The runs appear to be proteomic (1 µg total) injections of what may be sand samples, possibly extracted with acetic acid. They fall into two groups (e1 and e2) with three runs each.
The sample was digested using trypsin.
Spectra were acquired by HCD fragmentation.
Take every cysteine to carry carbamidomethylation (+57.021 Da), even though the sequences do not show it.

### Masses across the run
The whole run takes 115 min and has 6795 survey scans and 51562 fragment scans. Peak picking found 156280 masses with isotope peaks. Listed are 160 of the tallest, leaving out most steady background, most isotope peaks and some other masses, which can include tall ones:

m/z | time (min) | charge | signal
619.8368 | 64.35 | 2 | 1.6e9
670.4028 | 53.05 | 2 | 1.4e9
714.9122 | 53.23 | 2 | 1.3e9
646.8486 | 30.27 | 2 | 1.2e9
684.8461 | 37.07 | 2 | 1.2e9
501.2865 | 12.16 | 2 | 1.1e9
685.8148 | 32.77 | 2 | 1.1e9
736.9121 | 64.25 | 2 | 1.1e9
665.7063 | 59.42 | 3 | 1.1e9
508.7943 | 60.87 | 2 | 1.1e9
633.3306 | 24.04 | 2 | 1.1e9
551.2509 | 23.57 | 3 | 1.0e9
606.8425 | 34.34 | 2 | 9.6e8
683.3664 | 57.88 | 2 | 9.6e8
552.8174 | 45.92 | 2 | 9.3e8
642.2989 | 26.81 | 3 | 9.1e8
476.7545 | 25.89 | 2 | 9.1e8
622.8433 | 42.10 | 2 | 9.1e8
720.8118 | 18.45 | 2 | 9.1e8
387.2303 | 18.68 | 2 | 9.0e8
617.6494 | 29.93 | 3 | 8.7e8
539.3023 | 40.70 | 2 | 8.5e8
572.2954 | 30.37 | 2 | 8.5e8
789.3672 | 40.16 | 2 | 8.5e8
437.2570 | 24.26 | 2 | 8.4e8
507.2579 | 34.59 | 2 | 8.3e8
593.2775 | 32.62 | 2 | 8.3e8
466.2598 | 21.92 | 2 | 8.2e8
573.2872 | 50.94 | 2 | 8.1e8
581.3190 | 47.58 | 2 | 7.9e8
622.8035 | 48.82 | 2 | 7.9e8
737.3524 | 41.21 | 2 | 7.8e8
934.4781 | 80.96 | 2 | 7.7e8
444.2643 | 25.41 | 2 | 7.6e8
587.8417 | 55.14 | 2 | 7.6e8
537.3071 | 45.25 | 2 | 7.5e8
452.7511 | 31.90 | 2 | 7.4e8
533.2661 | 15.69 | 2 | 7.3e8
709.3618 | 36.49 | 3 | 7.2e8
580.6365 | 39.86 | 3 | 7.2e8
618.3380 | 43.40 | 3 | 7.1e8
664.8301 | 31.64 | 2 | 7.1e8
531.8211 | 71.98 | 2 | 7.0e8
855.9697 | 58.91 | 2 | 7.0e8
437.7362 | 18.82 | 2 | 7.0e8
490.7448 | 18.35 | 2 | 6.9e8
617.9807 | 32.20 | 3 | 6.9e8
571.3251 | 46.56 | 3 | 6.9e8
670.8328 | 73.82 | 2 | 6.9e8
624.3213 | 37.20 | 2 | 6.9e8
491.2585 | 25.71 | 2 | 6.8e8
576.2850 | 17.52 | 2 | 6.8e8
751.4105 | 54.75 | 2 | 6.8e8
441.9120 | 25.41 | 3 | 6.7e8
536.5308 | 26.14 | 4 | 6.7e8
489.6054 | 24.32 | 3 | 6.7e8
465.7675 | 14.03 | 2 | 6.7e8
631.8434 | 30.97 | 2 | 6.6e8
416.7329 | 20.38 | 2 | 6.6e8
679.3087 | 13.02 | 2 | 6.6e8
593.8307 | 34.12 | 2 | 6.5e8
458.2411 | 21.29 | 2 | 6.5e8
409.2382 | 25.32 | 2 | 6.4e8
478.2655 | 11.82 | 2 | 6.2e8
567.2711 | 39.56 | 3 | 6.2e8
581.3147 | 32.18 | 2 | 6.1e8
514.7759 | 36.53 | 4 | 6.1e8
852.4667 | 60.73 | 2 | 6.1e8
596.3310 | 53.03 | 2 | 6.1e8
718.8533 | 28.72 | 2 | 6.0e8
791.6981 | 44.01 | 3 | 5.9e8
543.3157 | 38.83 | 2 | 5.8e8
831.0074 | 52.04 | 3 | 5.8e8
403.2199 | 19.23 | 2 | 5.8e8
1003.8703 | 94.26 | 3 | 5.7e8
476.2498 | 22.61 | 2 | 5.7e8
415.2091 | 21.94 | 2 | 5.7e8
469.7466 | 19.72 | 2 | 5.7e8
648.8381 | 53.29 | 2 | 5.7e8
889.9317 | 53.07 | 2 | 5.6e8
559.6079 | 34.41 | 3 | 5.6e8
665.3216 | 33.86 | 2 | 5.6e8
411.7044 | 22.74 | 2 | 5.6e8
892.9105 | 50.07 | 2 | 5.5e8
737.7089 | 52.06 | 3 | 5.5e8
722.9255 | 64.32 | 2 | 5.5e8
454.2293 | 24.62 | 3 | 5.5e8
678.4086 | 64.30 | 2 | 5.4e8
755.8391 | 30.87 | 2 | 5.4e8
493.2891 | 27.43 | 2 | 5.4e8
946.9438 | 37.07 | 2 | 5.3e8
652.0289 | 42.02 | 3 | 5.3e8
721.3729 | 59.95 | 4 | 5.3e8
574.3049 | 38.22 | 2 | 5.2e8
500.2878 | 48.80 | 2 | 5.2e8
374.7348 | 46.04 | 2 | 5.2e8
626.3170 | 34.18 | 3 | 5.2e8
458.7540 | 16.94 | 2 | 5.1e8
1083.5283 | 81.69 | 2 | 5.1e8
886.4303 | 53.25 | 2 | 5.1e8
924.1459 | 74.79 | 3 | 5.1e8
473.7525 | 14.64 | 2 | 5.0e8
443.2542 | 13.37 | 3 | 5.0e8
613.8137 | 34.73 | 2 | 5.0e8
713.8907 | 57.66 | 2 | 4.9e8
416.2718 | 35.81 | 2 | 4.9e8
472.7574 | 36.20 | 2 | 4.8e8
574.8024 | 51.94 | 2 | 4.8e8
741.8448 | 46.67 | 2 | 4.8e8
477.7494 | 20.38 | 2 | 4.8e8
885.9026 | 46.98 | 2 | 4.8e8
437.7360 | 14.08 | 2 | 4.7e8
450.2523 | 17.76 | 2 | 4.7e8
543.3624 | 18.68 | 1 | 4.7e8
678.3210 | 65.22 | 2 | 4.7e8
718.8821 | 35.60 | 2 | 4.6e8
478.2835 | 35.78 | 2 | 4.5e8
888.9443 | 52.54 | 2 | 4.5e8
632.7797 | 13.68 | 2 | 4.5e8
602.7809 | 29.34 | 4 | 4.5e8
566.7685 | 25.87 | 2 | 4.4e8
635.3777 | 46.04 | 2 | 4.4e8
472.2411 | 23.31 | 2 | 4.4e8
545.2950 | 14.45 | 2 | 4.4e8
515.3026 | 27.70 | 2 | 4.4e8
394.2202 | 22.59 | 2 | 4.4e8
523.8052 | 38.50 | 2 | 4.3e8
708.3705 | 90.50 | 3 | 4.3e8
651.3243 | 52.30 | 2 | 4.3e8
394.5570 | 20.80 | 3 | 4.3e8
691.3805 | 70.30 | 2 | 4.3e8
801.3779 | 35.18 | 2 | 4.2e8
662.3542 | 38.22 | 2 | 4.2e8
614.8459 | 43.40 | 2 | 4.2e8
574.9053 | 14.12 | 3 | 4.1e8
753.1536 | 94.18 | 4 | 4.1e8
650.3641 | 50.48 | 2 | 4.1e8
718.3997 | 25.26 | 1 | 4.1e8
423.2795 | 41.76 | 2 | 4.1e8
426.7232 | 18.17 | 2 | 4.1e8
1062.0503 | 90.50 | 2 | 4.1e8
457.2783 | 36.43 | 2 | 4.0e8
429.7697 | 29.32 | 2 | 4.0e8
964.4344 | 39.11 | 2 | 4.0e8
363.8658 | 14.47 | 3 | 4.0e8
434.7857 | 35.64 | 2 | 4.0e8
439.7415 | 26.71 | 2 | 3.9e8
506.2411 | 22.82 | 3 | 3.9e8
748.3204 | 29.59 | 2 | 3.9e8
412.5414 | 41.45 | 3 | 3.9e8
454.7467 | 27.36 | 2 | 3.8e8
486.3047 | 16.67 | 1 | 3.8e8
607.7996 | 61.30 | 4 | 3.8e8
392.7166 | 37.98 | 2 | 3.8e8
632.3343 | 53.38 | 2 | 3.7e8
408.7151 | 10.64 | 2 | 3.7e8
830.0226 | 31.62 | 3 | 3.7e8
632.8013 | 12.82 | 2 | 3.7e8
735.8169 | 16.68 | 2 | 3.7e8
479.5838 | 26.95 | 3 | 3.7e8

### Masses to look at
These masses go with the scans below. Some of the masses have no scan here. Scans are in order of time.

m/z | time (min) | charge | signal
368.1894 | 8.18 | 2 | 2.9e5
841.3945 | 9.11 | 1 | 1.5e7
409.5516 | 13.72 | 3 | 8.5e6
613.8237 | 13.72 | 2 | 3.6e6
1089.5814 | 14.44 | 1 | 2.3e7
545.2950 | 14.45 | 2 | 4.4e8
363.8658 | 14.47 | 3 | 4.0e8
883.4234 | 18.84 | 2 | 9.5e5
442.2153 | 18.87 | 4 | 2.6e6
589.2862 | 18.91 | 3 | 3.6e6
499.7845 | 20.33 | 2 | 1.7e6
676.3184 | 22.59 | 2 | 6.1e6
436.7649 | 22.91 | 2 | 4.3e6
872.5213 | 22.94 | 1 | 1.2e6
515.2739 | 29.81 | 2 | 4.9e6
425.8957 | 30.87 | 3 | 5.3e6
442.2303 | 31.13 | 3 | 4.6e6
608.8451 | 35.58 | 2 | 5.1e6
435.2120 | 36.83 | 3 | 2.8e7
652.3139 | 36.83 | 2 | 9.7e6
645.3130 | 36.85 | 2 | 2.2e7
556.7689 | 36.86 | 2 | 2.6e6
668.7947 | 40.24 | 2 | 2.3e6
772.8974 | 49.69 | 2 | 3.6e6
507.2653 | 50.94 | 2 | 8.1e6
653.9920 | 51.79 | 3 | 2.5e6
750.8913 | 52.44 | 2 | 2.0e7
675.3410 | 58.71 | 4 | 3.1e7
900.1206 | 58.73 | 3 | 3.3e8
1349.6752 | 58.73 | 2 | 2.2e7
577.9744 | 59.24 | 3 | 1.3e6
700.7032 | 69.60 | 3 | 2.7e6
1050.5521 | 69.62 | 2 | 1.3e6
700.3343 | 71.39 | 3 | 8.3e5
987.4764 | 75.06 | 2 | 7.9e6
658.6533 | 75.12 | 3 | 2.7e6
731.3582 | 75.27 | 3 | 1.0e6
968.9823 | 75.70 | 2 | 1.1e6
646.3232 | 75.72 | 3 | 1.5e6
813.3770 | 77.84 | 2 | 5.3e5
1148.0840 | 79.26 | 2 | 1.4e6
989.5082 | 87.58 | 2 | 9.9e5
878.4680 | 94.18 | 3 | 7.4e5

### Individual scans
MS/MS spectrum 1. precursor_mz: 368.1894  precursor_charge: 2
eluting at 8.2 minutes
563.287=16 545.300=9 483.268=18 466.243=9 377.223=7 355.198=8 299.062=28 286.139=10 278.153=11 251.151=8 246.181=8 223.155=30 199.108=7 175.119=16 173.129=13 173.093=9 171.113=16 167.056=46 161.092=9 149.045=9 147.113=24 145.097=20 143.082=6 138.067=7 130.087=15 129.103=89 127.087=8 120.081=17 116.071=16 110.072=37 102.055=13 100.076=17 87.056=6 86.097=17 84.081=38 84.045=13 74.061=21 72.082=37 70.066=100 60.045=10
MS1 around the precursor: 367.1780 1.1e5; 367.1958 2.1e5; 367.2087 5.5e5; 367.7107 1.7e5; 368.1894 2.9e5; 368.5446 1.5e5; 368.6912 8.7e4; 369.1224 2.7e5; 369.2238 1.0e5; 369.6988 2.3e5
Assignment: ATGEVMK
Confidence: good
Peak labels: 147.113 y1; 278.153 y2; 377.223 y3; 563.287 y5; 173.093 b2; 129.103 y1-H2O; 130.087 y1-NH3; 145.097 a2; 72.082 imm. V; 74.061 imm. T; 84.045 imm. E-H2O; 84.081 imm. K-NH3; 102.055 imm. E

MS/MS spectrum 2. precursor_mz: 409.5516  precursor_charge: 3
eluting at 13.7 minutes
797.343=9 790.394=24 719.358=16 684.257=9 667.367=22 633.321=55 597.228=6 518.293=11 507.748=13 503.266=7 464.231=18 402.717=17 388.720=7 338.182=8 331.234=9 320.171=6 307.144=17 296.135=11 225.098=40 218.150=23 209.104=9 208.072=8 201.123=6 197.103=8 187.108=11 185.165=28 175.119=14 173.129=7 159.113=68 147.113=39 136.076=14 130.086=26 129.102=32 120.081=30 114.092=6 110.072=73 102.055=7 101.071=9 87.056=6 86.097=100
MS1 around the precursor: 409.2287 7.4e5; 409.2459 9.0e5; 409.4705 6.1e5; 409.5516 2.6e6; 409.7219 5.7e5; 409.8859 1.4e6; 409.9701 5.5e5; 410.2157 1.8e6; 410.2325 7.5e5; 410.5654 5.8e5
Assignment: VISHASADDIAK
Confidence: firm
Peak labels: 147.113 y1; 218.150 y2; 331.234 y3; 719.358 y7; 790.394 y8; 464.231 y9^2+; 507.748 y10^2+; 129.102 y1-H2O; 130.086 y1-NH3; 201.123 y2-NH3; 185.165 a2; 197.103 int. SH-CO; 209.104 int. HA; 225.098 int. SH; 296.135 int. SHA; 320.171 int. ISH-H2O; 338.182 int. ISH; 86.097 imm. L/I; 110.072 imm. H

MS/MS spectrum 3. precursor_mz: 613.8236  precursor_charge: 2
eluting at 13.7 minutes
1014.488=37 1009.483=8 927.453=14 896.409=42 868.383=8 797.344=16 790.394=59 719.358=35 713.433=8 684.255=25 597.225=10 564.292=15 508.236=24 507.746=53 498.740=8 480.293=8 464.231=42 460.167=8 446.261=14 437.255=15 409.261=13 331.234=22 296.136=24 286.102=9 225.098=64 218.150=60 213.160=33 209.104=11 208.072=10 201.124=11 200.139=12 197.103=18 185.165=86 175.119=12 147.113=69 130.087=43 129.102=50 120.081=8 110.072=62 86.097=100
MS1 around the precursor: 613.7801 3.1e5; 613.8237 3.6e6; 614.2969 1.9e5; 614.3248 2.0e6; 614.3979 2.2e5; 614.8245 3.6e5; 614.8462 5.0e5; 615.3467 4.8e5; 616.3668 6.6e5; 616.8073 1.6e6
The same neutral mass as scan 2, in a different charge state and at about the same time. The peaks in common include that scan's y1, y2, y3, y7, y8, y9^2+ and y10^2+.
Assignment: VISHASADDIAK
Confidence: firm
Peak labels: 147.113 y1; 218.150 y2; 331.234 y3; 446.261 y4; 719.358 y7; 790.394 y8; 927.453 y9; 464.231 y9^2+; 1014.488 y10; 507.746 y10^2+; 564.292 y11^2+; 213.160 b2; 437.255 b4; 896.409 b9; 129.102 y1-H2O; 130.087 y1-NH3; 200.139 y2-H2O; 201.124 y2-NH3; 498.740 y10-H2O^2+; 185.165 a2; 197.103 int. SH-CO; 209.104 int. HA; 225.098 int. SH; 296.136 int. SHA; 86.097 imm. L/I; 110.072 imm. H

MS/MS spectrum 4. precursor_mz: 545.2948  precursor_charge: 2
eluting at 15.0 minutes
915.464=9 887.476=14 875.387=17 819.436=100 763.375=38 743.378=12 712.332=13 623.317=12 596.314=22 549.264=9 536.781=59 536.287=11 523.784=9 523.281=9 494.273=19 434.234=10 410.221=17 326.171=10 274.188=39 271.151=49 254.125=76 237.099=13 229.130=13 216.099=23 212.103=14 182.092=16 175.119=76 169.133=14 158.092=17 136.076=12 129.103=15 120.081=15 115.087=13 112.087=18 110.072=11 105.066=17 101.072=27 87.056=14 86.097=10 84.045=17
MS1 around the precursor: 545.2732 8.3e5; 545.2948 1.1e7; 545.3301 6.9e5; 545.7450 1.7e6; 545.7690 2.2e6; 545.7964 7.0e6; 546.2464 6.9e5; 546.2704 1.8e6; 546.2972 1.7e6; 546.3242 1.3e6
Assignment: NRPVEFTAR
Confidence: firm
Peak labels: 175.119 y1; 494.273 y4; 623.317 y5; 819.436 y7; 410.221 y7^2+; 271.151 b2; 596.314 b5; 743.378 b6; 915.464 b8; 158.092 y1-NH3; 229.130 y2-NH3; 254.125 b2-NH3; 87.056 a1; 887.476 a8; 536.287 parent-H2O^2+; 536.781 parent-NH3^2+; 326.171 int. PVE; 84.045 imm. E-H2O; 112.087 imm. R-NH3; 120.081 imm. F

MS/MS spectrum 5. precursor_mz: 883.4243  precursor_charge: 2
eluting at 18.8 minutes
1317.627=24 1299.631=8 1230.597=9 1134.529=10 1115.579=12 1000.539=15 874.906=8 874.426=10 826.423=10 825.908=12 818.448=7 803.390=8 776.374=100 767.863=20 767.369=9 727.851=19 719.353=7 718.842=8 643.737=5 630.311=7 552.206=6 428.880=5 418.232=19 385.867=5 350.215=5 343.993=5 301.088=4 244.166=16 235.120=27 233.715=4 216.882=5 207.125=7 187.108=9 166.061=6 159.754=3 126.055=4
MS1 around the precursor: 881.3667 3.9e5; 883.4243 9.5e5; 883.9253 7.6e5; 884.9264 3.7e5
Assignment: DVPHSDDITRPDSSPK
Confidence: firm
Peak labels: 244.166 y2; 418.232 y4; 630.311 y6; 1000.539 y9; 1115.579 y10; 1230.597 y11; 1317.627 y12; 727.851 y13^2+; 776.374 y14^2+; 825.908 y15^2+; 1299.631 y12-H2O; 718.842 y13-H2O^2+; 767.369 y14-H2O^2+; 767.863 y14-NH3^2+; 187.108 a2; 874.426 parent-H2O^2+; 874.906 parent-NH3^2+; 207.125 int. PH-CO; 235.120 int. PH; 552.206 int. PHSDD

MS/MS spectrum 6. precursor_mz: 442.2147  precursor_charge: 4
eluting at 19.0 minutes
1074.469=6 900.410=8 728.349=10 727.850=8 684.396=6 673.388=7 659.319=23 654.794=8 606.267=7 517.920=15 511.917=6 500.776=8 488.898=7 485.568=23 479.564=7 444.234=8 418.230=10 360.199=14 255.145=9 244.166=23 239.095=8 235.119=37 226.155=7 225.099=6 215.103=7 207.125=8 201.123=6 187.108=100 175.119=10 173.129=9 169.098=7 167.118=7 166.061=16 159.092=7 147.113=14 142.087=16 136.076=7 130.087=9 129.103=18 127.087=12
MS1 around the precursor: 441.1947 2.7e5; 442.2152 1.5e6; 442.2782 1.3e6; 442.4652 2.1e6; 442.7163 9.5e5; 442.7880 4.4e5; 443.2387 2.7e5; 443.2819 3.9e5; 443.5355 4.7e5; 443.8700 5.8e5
The same neutral mass as scan 5, in a different charge state and at about the same time. The peaks in common include scan 5's y2, y4 and y13^2+.
Assignment: DVPHSDDITRPDSSPK
Confidence: firm
Peak labels: 147.113 y1; 244.166 y2; 418.230 y4; 444.234 y8^2+; 500.776 y9^2+; 659.319 y12^2+; 727.850 y13^2+; 485.568 y13^3+; 517.920 y14^3+; 215.103 b2; 129.103 y1-H2O; 130.087 y1-NH3; 226.155 y2-H2O; 187.108 a2; 207.125 int. PH-CO; 225.099 int. HS; 235.119 int. PH; 728.349 y13^2+ isotope

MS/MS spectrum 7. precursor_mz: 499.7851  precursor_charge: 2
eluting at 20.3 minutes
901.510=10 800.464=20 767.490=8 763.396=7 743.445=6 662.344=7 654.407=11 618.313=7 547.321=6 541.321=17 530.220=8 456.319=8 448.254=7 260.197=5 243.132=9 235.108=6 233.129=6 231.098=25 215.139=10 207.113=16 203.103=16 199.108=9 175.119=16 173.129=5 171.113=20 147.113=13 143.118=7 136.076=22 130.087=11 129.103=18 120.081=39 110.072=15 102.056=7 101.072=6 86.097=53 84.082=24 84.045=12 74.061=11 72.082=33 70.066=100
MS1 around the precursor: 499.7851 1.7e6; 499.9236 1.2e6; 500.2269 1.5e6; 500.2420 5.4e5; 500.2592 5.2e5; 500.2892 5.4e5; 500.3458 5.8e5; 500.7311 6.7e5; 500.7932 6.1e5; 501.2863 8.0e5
Assignment: PTGPTSIVAR
Confidence: fair
Peak labels: 175.119 y1; 743.445 y7; 800.464 y8; 901.510 y9; 199.108 b2; 171.113 a2; 70.066 imm. P; 72.082 imm. V; 74.061 imm. T; 86.097 imm. L/I

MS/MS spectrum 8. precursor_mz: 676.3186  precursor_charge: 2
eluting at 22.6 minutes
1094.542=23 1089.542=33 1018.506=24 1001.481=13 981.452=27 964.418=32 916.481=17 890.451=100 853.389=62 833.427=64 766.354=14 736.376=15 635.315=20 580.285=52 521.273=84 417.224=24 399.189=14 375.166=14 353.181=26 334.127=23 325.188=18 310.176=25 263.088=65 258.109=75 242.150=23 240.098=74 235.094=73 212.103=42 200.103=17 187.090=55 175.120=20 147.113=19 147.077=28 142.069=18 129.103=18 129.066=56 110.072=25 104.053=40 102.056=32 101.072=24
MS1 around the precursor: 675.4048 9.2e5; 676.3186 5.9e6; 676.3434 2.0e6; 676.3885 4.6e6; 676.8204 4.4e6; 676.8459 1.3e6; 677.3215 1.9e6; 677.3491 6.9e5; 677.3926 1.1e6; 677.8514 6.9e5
Assignment: EQIQSMNPNYK
Confidence: firm
Peak labels: 147.113 y1; 310.176 y2; 521.273 y4; 635.315 y5; 766.354 y6; 853.389 y7; 981.452 y8; 258.109 b2; 129.103 y1-H2O; 375.166 y6-NH3^2+; 964.418 y8-NH3; 240.098 b2-H2O; 353.181 b3-H2O; 102.056 a1; 101.072 imm. Q; 104.053 imm. M

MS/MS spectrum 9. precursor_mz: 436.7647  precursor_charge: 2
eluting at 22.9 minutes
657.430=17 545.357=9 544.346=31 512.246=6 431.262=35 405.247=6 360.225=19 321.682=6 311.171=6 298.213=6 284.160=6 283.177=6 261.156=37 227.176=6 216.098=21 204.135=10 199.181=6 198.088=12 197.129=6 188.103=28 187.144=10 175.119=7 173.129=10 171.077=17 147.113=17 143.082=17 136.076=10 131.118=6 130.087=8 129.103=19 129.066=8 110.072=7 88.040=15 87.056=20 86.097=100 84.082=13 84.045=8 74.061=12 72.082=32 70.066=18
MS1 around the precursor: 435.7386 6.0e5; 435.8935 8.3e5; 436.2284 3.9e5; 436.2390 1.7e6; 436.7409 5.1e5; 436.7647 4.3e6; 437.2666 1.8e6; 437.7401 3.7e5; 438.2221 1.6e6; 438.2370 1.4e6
Assignment: NTLIAVGGK
Confidence: firm
Peak labels: 147.113 y1; 204.135 y2; 261.156 y3; 360.225 y4; 431.262 y5; 544.346 y6; 657.430 y7; 216.098 b2; 129.103 y1-H2O; 130.087 y1-NH3; 198.088 b2-H2O; 311.171 b3-H2O; 87.056 a1; 188.103 a2; 199.181 int. LI-CO; 227.176 int. LI; 298.213 int. LIA; 72.082 imm. V; 74.061 imm. T; 84.082 imm. K-NH3; 86.097 imm. L/I

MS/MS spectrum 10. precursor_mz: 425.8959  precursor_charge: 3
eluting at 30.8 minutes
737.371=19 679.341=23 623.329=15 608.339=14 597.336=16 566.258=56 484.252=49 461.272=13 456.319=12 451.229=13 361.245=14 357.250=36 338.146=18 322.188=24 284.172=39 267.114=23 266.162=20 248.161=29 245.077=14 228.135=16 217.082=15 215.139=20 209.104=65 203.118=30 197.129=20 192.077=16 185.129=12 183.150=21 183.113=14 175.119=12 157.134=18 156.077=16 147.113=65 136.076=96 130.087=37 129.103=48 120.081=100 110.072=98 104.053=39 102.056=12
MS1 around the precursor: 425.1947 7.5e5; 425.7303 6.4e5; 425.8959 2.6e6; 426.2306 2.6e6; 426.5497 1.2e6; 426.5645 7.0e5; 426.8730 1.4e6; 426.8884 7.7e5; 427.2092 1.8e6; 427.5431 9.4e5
Assignment: AHIEDLLAEHK
Confidence: firm
Peak labels: 147.113 y1; 284.172 y2; 484.252 y4; 597.336 y5; 209.104 b2; 322.188 b3; 451.229 b4; 566.258 b5; 679.341 b6; 129.103 y1-H2O; 130.087 y1-NH3; 266.162 y2-H2O; 338.146 int. AEH; 102.056 imm. E; 110.072 imm. H

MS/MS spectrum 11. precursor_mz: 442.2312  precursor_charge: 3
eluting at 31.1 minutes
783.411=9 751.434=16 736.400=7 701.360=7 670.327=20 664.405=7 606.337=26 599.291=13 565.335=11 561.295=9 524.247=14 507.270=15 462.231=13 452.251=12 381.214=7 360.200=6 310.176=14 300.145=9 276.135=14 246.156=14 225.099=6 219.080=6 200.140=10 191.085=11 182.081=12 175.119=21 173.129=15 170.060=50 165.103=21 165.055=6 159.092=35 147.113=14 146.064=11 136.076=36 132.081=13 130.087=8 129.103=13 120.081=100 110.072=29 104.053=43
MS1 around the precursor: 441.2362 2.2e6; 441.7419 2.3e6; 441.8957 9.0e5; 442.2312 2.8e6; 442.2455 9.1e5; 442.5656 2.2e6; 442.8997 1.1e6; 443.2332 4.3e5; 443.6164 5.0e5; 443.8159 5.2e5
Assignment: WQNLLAHSEAR
Confidence: firm
Peak labels: 175.119 y1; 246.156 y2; 462.231 y4; 599.291 y5; 300.145 y5^2+; 670.327 y6; 783.411 y7; 110.072 imm. H; 159.092 imm. W
Another precursor seems to contribute: MSVLAAYK, charge 2, m/z 441.74; its peaks: 147.113 y1; 219.080 b2; 310.176 y2; 381.214 y3; 452.251 y4; 565.335 y5; 664.405 y6; 751.434 y7

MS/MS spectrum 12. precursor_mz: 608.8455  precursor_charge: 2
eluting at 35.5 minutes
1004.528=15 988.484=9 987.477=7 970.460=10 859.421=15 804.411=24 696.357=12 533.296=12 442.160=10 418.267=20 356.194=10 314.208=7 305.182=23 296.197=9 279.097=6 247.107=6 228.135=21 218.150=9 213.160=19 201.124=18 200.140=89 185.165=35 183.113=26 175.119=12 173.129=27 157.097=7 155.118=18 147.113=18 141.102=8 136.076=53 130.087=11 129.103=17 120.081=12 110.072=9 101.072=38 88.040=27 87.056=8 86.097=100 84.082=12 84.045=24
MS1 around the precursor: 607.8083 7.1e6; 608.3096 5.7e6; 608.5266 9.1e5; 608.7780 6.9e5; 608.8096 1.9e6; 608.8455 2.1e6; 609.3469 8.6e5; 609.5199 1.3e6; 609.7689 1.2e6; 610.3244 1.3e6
Assignment: LVTVGVDDSAIK
Confidence: firm
Peak labels: 147.113 y1; 418.267 y4; 533.296 y5; 804.411 y8; 1004.528 y10; 213.160 b2; 314.208 b3; 129.103 y1-H2O; 130.087 y1-NH3; 296.197 b3-H2O; 185.165 a2; 84.082 imm. K-NH3; 86.097 imm. L/I; 88.040 imm. D

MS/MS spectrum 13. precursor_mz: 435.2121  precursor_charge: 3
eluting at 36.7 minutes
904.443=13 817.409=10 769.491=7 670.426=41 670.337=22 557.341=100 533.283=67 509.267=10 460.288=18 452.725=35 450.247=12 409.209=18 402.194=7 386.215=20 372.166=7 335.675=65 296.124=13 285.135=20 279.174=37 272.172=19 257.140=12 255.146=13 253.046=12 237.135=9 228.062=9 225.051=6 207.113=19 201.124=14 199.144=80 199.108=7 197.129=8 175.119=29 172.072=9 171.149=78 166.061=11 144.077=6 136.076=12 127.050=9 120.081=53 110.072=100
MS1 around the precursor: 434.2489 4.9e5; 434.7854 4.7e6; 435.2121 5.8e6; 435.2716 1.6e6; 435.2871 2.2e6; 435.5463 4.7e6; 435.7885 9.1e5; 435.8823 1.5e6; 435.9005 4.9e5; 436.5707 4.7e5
Assignment: NGDISFHFNPR
Confidence: firm
Peak labels: 175.119 y1; 272.172 y2; 386.215 y3; 533.283 y4; 670.337 y5; 335.675 y5^2+; 817.409 y6; 409.209 y6^2+; 904.443 y7; 452.725 y7^2+; 509.267 y8^2+; 172.072 b2; 255.146 y2-NH3; 144.077 a2; 201.124 int. IS; 257.140 int. FH-CO; 285.135 int. FH; 372.166 int. SFH; 110.072 imm. H; 120.081 imm. F
Another precursor seems to contribute: VVLPTIAR, charge 2, m/z 434.79; its peaks: 199.144 b2; 460.288 y4; 557.341 y5; 670.426 y6; 769.491 y7

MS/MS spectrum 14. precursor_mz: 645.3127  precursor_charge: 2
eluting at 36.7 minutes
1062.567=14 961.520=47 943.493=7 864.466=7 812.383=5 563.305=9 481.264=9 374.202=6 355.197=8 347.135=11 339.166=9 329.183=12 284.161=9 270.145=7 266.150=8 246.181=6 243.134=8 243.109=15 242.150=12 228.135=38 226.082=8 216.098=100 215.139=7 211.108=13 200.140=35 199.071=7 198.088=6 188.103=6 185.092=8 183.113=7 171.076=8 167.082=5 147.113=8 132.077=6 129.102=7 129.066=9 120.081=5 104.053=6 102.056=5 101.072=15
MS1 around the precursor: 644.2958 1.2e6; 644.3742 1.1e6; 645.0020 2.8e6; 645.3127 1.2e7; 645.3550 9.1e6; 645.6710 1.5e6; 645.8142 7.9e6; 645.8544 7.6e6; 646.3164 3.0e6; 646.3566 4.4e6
Assignment: TNMPSVASQNQL
Confidence: tentative
Peak labels: 374.202 y3; 943.493 y9; 216.098 b2; 347.135 b3; 242.150 y2-H2O; 243.134 y2-NH3; 198.088 b2-H2O; 199.071 b2-NH3; 188.103 a2; 266.150 int. PSV-H2O; 284.161 int. PSV; 355.197 int. PSVA; 101.072 imm. Q; 104.053 imm. M

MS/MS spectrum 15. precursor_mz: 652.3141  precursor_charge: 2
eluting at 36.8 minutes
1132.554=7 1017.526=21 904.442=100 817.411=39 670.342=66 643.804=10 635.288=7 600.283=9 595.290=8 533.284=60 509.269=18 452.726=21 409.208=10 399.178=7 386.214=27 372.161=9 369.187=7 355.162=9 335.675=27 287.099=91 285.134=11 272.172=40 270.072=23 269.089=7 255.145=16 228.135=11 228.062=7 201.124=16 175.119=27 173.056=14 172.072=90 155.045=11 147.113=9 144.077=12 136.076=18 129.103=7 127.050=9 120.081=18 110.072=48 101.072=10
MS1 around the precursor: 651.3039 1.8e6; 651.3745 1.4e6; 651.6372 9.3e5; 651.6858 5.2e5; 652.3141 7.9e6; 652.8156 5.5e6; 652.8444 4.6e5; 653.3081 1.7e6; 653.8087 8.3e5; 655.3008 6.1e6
Same neutral mass as scan 13, in a different charge state and at about the same time. The peaks in common include scan 13's y4, y5, y5^2+, y6, y6^2+, y7, y7^2+ and y8^2+.
Assignment: NGDISFHFNPR
Confidence: firm
Peak labels: 175.119 y1; 272.172 y2; 386.214 y3; 533.284 y4; 670.342 y5; 335.675 y5^2+; 817.411 y6; 409.208 y6^2+; 904.442 y7; 452.726 y7^2+; 1017.526 y8; 509.269 y8^2+; 1132.554 y9; 595.290 y10^2+; 172.072 b2; 287.099 b3; 255.145 y2-NH3; 369.187 y3-NH3; 155.045 b2-NH3; 269.089 b3-H2O; 270.072 b3-NH3; 144.077 a2; 643.804 parent-NH3^2+; 173.056 int. GD; 201.124 int. IS; 285.134 int. FH; 399.178 int. HFN; 110.072 imm. H; 120.081 imm. F

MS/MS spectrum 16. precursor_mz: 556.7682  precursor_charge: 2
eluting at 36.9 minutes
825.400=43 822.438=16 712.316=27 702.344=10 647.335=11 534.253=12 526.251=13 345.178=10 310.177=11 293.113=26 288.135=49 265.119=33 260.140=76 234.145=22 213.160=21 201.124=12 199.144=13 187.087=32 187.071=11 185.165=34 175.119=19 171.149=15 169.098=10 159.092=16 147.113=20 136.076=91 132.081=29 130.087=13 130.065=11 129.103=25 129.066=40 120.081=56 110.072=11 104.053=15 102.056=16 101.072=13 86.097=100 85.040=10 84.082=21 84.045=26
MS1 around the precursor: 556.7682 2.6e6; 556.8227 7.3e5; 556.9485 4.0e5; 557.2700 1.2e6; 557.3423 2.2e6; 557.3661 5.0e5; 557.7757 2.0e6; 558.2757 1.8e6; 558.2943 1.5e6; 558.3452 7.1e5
Assignment: TWLGEYESK
Confidence: firm
Peak labels: 147.113 y1; 234.145 y2; 526.251 y4; 712.316 y6; 825.400 y7; 288.135 b2; 129.103 y1-H2O; 130.087 y1-NH3; 345.178 y3-H2O; 260.140 a2; 187.071 int. GE; 265.119 int. EY-CO; 293.113 int. EY; 84.045 imm. E-H2O; 84.082 imm. K-NH3; 86.097 imm. L/I; 102.056 imm. E; 136.076 imm. Y; 159.092 imm. W

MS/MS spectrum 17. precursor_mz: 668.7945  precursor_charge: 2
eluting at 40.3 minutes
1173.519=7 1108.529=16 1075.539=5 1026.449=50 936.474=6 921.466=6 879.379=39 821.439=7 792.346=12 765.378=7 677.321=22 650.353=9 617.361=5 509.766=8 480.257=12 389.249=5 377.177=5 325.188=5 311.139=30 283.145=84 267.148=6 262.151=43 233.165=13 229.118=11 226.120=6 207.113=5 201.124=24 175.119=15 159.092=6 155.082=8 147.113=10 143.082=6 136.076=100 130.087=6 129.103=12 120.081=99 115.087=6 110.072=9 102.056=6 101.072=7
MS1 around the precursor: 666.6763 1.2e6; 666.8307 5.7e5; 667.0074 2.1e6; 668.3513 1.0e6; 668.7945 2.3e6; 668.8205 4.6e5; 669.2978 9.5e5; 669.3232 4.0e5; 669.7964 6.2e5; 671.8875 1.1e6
Assignment: YFFSDSNVDSR
Confidence: firm
Peak labels: 175.119 y1; 262.151 y2; 377.177 y3; 677.321 y6; 792.346 y7; 879.379 y8; 1026.449 y9; 1173.519 y10; 311.139 b2; 283.145 a2; 120.081 imm. F; 136.076 imm. Y
Another precursor seems to contribute: IFGPGVDGPVYSK, charge 2, m/z 668.35; its peaks: 147.113 y1; 650.353 y6; 765.378 y7; 921.466 y9; 1075.539 y11

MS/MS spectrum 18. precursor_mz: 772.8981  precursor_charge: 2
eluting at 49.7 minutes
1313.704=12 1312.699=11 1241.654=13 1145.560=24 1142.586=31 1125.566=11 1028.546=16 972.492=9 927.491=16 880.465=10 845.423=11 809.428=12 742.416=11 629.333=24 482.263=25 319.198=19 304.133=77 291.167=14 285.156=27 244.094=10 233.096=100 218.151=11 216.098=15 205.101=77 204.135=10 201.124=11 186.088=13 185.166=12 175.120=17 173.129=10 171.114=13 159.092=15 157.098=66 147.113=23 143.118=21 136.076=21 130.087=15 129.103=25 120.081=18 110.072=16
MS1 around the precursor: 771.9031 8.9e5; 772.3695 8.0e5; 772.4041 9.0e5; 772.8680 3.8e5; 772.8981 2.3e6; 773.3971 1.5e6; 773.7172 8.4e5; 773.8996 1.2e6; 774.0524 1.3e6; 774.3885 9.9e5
Assignment: TMAVNTNALFYTAK
Confidence: firm
Peak labels: 147.113 y1; 218.151 y2; 319.198 y3; 482.263 y4; 629.333 y5; 742.416 y6; 927.491 y8; 1028.546 y9; 1142.586 y10; 1241.654 y11; 1312.699 y12; 233.096 b2; 304.133 b3; 129.103 y1-H2O; 130.087 y1-NH3; 201.124 y2-NH3; 1125.566 y10-NH3; 205.101 a2; 143.118 int. AV-CO; 171.114 int. AV; 186.088 int. NA; 216.098 int. NT; 285.156 int. AVN; 120.081 imm. F; 136.076 imm. Y; 1313.704 y12 isotope

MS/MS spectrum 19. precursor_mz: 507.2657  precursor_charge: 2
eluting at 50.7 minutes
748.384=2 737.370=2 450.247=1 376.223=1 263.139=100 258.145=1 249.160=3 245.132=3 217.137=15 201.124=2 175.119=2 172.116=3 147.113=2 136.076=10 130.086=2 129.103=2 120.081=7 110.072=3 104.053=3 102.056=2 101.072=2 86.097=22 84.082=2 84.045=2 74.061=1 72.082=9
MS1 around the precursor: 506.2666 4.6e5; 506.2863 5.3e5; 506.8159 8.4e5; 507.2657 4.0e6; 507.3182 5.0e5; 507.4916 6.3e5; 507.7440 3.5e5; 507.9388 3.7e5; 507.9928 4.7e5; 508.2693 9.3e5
Assignment: YLTWFQR
Confidence: good
Peak labels: 175.119 y1; 450.247 y3; 737.370 y5; 249.160 a2; 74.061 imm. T; 84.045 imm. Q-NH3; 86.097 imm. L/I; 101.072 imm. Q; 120.081 imm. F; 136.076 imm. Y

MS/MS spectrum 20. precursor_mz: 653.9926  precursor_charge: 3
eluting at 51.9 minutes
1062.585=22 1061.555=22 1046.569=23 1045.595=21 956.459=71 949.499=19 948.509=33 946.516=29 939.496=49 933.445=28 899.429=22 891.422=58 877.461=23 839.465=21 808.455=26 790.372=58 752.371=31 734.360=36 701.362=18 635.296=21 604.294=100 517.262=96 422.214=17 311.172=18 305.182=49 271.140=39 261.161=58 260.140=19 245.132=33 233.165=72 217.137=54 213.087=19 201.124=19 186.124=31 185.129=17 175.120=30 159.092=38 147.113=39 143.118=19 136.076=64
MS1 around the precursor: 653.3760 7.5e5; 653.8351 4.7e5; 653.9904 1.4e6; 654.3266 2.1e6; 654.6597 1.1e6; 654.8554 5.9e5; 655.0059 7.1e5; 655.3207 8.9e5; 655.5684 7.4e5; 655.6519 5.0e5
Assignment: NVAHSGSVFGLTWSPDGTK
Confidence: firm
Peak labels: 147.113 y1; 305.182 y3; 517.262 y5; 604.294 y6; 790.372 y7; 891.422 y8; 422.214 b4; 752.371 b8; 956.459 b10; 635.296 b7-H2O; 734.360 b8-H2O; 186.124 a2; 213.087 int. PD; 159.092 imm. W

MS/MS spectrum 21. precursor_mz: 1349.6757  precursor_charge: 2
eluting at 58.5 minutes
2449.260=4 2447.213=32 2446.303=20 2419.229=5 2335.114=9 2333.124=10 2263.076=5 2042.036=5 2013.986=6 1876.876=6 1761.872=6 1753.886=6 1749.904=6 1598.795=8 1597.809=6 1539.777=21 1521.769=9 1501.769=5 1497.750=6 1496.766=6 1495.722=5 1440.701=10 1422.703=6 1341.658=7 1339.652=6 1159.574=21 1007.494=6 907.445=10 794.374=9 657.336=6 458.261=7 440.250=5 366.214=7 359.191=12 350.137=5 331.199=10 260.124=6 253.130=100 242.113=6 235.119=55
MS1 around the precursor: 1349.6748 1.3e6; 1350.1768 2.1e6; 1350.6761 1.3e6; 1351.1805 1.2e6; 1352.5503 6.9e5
Assignment: TTGVVLDSGDGVTHTVPIYEGYALPH
Confidence: firm
Peak labels: 253.130 y2; 366.214 y3; 657.336 y6; 1159.574 y10; 1496.766 y13; 1597.809 y14; 1753.886 y16; 260.124 b3; 359.191 b4; 458.261 b5; 1339.652 b14; 1440.701 b15; 1539.777 b16; 1749.904 b18; 2042.036 b20; 2333.124 b23; 235.119 y2-H2O; 242.113 b3-H2O; 440.250 b5-H2O; 1422.703 b15-H2O; 1521.769 b16-H2O; 331.199 a4; 350.137 int. YEG

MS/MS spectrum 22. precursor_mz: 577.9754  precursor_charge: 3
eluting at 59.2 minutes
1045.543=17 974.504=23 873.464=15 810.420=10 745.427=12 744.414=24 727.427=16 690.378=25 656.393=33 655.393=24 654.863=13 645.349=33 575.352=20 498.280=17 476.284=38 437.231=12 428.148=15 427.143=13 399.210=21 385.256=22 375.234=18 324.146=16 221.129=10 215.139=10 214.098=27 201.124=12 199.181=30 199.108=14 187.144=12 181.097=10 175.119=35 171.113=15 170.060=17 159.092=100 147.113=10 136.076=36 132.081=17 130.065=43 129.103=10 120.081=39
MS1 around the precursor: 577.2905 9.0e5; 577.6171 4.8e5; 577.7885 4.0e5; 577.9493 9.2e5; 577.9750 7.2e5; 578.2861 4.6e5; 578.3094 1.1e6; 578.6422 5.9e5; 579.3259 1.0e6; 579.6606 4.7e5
Assignment: LIWHLESYDVTSIR
Confidence: good
Peak labels: 175.119 y1; 375.234 y3; 476.284 y4; 575.352 y5; 690.378 y6; 199.181 a2; 385.256 a3; 437.231 int. IWH; 136.076 imm. Y; 159.092 imm. W

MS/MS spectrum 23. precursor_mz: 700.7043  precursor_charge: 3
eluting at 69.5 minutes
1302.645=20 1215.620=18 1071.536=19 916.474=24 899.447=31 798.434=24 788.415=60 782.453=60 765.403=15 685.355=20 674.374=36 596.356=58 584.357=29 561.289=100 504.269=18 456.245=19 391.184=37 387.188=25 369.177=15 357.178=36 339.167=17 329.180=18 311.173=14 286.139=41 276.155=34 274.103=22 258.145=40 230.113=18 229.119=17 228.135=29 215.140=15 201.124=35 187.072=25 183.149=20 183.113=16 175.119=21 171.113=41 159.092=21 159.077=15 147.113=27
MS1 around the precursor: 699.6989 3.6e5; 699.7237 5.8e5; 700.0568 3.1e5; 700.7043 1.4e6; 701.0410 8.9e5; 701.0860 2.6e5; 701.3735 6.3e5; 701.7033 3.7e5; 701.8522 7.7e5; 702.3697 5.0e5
Assignment: AVGEVTQLSADLQNLGLDEK
Confidence: firm
Peak labels: 147.113 y1; 276.155 y2; 391.184 y3; 504.269 y4; 561.289 y5; 674.374 y6; 788.415 y7; 916.474 y8; 1215.620 y11; 1302.645 y12; 171.113 b2; 228.135 b3; 357.178 b4; 456.245 b5; 685.355 b7; 798.434 b8; 1071.536 b11; 258.145 y2-H2O; 329.180 y6-NH3^2+; 899.447 y8-NH3; 339.167 b4-H2O; 159.077 int. SA; 183.113 int. VT-H2O; 187.072 int. GE; 201.124 int. VT; 229.119 int. EV; 230.113 int. TQ; 274.103 int. SAD; 286.139 int. VGE; 387.188 int. GEVT

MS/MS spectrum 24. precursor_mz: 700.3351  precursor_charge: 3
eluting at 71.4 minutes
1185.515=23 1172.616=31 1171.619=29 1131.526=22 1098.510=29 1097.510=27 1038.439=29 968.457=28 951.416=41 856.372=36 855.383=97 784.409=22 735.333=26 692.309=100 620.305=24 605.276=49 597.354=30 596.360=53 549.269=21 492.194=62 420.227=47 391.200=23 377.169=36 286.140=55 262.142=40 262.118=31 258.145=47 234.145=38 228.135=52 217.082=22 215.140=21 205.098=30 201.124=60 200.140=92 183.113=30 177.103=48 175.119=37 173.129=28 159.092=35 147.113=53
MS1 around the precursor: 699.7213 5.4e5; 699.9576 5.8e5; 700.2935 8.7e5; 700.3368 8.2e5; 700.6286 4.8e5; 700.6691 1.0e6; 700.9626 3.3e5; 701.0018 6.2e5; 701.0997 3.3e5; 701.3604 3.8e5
Assignment: GFGVDGLQVEELYSLDDDK
Confidence: firm
Peak labels: 147.113 y1; 262.142 y2; 377.169 y3; 492.194 y4; 605.276 y5; 692.309 y6; 855.383 y7; 968.457 y8; 1097.510 y9; 205.098 b2; 262.118 b3; 1131.526 b11; 951.416 y8-NH3; 177.103 a2; 173.129 int. SL-CO; 183.113 int. SL-H2O; 200.140 int. QV-CO; 201.124 int. SL; 228.135 int. QV; 286.140 int. DGL; 1098.510 y9 isotope

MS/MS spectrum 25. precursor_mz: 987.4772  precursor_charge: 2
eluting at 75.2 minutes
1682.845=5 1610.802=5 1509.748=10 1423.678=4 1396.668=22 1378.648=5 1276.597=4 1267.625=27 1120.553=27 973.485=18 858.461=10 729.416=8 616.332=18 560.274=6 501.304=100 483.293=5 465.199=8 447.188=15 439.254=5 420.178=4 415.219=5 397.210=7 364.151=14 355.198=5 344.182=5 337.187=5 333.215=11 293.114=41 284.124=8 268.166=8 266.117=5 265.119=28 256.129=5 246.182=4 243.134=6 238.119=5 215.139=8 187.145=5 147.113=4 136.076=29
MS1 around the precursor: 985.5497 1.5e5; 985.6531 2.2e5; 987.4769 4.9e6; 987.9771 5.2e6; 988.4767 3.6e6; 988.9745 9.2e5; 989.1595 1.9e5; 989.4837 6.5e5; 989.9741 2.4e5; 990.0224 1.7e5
Assignment: YEATLEFFDEIDPASVK
Confidence: firm
Peak labels: 147.113 y1; 246.182 y2; 333.215 y3; 501.304 y5; 616.332 y6; 729.416 y7; 858.461 y8; 973.485 y9; 1120.553 y10; 1267.625 y11; 1396.668 y12; 1509.748 y13; 1610.802 y14; 293.114 b2; 364.151 b3; 465.199 b4; 483.293 y5-H2O; 1378.648 y12-H2O; 447.188 b4-H2O; 560.274 b5-H2O; 265.119 a2; 187.145 int. TL-CO; 215.139 int. TL; 238.119 int. PAS-H2O; 243.134 int. LE; 256.129 int. PAS; 284.124 int. DPA; 344.182 int. TLE; 355.198 int. PASV; 397.210 int. IDPA; 415.219 int. EATL; 136.076 imm. Y

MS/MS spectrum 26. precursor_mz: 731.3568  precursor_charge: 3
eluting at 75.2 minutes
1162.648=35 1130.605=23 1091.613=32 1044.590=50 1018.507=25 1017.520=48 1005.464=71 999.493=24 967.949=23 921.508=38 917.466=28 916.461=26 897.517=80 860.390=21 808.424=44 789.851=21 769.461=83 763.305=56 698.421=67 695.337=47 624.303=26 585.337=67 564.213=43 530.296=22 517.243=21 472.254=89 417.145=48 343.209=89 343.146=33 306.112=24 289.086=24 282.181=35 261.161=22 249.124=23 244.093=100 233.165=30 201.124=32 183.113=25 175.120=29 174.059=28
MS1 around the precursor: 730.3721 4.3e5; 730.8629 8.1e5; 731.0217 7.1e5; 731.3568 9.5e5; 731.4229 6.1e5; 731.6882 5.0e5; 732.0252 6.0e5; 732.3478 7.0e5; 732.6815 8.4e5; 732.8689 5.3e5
Assignment: MSAQVPMNMAITGGMLTFYK at M+1
Confidence: tentative
Peak labels: 916.461 y8; 1017.520 y9; 1130.605 y10; 517.243 b5; 999.493 y9-H2O; 917.466 y8 isotope

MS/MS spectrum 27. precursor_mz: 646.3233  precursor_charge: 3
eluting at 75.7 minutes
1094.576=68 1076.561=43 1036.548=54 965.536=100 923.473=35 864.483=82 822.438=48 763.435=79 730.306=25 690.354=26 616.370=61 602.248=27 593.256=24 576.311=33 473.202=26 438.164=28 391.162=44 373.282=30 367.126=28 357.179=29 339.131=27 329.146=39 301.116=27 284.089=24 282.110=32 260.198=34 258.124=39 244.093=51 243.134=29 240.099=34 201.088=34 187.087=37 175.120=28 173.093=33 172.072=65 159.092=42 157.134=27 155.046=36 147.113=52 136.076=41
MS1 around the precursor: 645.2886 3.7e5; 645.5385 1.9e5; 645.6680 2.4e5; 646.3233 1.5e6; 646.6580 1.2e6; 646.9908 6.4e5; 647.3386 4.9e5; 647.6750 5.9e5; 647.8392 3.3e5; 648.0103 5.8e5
Assignment: GNETAEQIETTFNEILK
Confidence: firm
Peak labels: 147.113 y1; 260.198 y2; 373.282 y3; 616.370 y5; 763.435 y6; 864.483 y7; 965.536 y8; 1094.576 y9; 172.072 b2; 301.116 b3; 473.202 b5; 602.248 b6; 730.306 b7; 1076.561 y9-H2O; 155.046 b2-NH3; 284.089 b3-NH3; 173.093 int. TA; 201.088 int. AE; 243.134 int. IE; 244.093 int. NE; 329.146 int. AEQ; 357.179 int. NEI; 391.162 int. FNE

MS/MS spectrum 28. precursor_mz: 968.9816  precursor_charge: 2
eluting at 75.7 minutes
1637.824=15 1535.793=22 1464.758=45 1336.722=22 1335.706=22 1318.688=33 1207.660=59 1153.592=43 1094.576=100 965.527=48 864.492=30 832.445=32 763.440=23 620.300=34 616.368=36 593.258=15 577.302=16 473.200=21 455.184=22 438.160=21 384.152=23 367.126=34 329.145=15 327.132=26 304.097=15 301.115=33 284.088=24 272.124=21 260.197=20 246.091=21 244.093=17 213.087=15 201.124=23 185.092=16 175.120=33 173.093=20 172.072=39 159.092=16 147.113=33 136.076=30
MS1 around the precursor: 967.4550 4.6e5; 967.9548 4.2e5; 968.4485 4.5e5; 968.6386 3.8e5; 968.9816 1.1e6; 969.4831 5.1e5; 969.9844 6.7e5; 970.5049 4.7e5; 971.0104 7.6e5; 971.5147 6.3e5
Same neutral mass as scan 27, at another charge and at about the same time. The peaks in common include scan 27's b5, y1, y2, y5, y6, y7, y8 and y9.
Assignment: GNETAEQIETTFNEILK
Confidence: firm
Peak labels: 147.113 y1; 260.197 y2; 616.368 y5; 763.440 y6; 864.492 y7; 965.527 y8; 1094.576 y9; 1207.660 y10; 1335.706 y11; 1464.758 y12; 1535.793 y13; 172.072 b2; 301.115 b3; 473.200 b5; 1318.688 y11-NH3; 284.088 b3-NH3; 384.152 b4-H2O; 455.184 b5-H2O; 173.093 int. TA; 244.093 int. NE; 329.145 int. AEQ

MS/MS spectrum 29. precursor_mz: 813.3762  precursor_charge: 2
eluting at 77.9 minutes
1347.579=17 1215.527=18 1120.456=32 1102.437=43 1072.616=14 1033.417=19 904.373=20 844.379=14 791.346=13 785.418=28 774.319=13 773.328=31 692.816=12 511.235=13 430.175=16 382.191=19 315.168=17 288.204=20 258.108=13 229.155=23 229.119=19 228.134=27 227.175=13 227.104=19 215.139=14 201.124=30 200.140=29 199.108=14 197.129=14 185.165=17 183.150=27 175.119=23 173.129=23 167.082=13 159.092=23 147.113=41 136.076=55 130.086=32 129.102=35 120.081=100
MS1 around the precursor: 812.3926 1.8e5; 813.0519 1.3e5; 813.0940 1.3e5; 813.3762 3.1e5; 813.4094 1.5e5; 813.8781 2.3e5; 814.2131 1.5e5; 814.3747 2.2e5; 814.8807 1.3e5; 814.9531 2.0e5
Assignment: MIHEFDMESLNIF
Confidence: good
Peak labels: 382.191 b3; 511.235 b4; 773.328 b6; 904.373 b7; 1033.417 b8; 1120.456 b9; 1347.579 b11; 1102.437 b9-H2O; 1215.527 b10-H2O; 315.168 int. SLN; 120.081 imm. F

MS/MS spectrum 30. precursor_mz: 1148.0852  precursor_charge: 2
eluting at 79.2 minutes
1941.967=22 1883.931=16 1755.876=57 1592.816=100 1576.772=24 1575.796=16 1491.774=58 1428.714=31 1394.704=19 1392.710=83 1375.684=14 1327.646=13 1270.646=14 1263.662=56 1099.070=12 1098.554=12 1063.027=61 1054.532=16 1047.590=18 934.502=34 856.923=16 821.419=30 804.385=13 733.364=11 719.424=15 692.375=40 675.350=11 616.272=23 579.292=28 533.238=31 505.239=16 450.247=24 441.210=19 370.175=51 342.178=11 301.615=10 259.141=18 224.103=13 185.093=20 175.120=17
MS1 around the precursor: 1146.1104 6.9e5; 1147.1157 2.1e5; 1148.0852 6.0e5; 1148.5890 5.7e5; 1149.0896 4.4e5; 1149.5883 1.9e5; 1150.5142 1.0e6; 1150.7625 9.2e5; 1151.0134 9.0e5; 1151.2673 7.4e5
Assignment: VAPSGQYTVEDTLLELEFAGR
Confidence: firm
Peak labels: 175.120 y1; 450.247 y4; 579.292 y5; 692.375 y6; 821.419 y7; 934.502 y8; 1047.590 y9; 1263.662 y11; 1392.710 y12; 1491.774 y13; 1592.816 y14; 1755.876 y15; 1883.931 y16; 1063.027 y19^2+; 1098.554 y20^2+; 804.385 b8; 675.350 y6-NH3; 1375.684 y12-NH3; 1575.796 y14-NH3; 1054.532 y19-NH3^2+; 185.093 int. PS; 370.175 int. PSGQ; 533.238 int. PSGQY

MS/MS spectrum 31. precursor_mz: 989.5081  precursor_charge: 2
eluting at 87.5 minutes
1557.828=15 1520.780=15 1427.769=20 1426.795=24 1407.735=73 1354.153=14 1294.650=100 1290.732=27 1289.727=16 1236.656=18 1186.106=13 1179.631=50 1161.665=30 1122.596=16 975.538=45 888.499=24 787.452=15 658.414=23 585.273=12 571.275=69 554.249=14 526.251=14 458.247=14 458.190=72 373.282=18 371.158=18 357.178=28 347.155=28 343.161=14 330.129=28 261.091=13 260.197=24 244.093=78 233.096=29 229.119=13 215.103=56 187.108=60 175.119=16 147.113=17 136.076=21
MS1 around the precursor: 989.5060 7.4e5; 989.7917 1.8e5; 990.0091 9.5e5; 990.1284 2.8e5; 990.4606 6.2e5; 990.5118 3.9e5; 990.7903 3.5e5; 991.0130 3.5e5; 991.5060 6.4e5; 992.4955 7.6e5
Assignment: DVDQLIDGFSTEGDLLLK
Confidence: firm
Peak labels: 147.113 y1; 260.197 y2; 373.282 y3; 658.414 y6; 787.452 y7; 888.499 y8; 975.538 y9; 1122.596 y10; 1179.631 y11; 1294.650 y12; 1407.735 y13; 215.103 b2; 330.129 b3; 458.190 b4; 571.275 b5; 554.249 b5-NH3; 187.108 a2; 229.119 int. ID; 244.093 int. DQ; 343.161 int. VDQ; 357.178 int. DQL

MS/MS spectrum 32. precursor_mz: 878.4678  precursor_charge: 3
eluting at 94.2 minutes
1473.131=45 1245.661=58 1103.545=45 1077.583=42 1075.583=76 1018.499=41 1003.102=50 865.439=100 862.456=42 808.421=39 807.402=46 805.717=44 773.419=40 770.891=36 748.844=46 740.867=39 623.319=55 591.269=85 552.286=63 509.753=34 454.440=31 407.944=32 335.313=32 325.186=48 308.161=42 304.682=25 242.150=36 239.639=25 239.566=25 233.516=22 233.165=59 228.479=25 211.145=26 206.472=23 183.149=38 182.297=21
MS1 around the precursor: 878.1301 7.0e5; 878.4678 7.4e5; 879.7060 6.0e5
Assignment: NPIGELEHQLLQANPILEAFGNSK at M+1
Confidence: good
Peak labels: 552.286 y5; 623.319 y6; 865.439 y8; 1075.583 y10; 325.186 b3; 1018.499 b9; 509.753 b9^2+; 308.161 b3-NH3; 770.891 b14-NH3^2+

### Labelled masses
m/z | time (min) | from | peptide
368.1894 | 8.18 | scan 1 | ATGEVMK
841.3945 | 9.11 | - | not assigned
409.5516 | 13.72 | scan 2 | VISHASADDIAK
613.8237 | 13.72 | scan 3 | VISHASADDIAK
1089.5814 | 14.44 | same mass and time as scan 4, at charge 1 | NRPVEFTAR
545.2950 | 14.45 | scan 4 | NRPVEFTAR
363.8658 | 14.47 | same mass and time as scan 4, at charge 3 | NRPVEFTAR
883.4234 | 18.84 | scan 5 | DVPHSDDITRPDSSPK
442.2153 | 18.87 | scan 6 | DVPHSDDITRPDSSPK
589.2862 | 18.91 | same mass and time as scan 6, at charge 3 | DVPHSDDITRPDSSPK
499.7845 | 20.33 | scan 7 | PTGPTSIVAR (uncertain)
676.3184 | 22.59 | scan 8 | EQIQSMNPNYK
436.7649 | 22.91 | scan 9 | NTLIAVGGK
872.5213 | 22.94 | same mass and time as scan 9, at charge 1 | NTLIAVGGK
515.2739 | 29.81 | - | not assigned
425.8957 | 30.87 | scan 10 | AHIEDLLAEHK
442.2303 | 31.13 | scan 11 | WQNLLAHSEAR
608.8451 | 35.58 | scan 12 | LVTVGVDDSAIK
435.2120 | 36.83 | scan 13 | NGDISFHFNPR
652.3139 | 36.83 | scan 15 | NGDISFHFNPR
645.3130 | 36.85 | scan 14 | TNMPSVASQNQL (uncertain)
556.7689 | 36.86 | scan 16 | TWLGEYESK
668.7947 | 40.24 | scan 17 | YFFSDSNVDSR
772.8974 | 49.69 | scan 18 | TMAVNTNALFYTAK
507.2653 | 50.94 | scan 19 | YLTWFQR
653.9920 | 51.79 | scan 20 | NVAHSGSVFGLTWSPDGTK
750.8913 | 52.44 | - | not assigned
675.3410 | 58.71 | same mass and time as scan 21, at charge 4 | TTGVVLDSGDGVTHTVPIYEGYALPH
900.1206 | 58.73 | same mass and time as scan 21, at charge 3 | TTGVVLDSGDGVTHTVPIYEGYALPH
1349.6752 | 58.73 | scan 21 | TTGVVLDSGDGVTHTVPIYEGYALPH
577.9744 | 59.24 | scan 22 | LIWHLESYDVTSIR
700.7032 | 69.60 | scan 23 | AVGEVTQLSADLQNLGLDEK
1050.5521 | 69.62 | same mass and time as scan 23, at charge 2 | AVGEVTQLSADLQNLGLDEK
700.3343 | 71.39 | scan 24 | GFGVDGLQVEELYSLDDDK
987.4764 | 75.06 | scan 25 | YEATLEFFDEIDPASVK
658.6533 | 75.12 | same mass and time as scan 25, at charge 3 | YEATLEFFDEIDPASVK
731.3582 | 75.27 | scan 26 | MSAQVPMNMAITGGMLTFYK at M+1 (uncertain)
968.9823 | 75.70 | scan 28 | GNETAEQIETTFNEILK
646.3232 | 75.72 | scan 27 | GNETAEQIETTFNEILK
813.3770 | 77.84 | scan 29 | MIHEFDMESLNIF
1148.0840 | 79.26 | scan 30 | VAPSGQYTVEDTLLELEFAGR
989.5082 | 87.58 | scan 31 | DVDQLIDGFSTEGDLLLK
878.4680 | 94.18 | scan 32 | NPIGELEHQLLQANPILEAFGNSK at M+1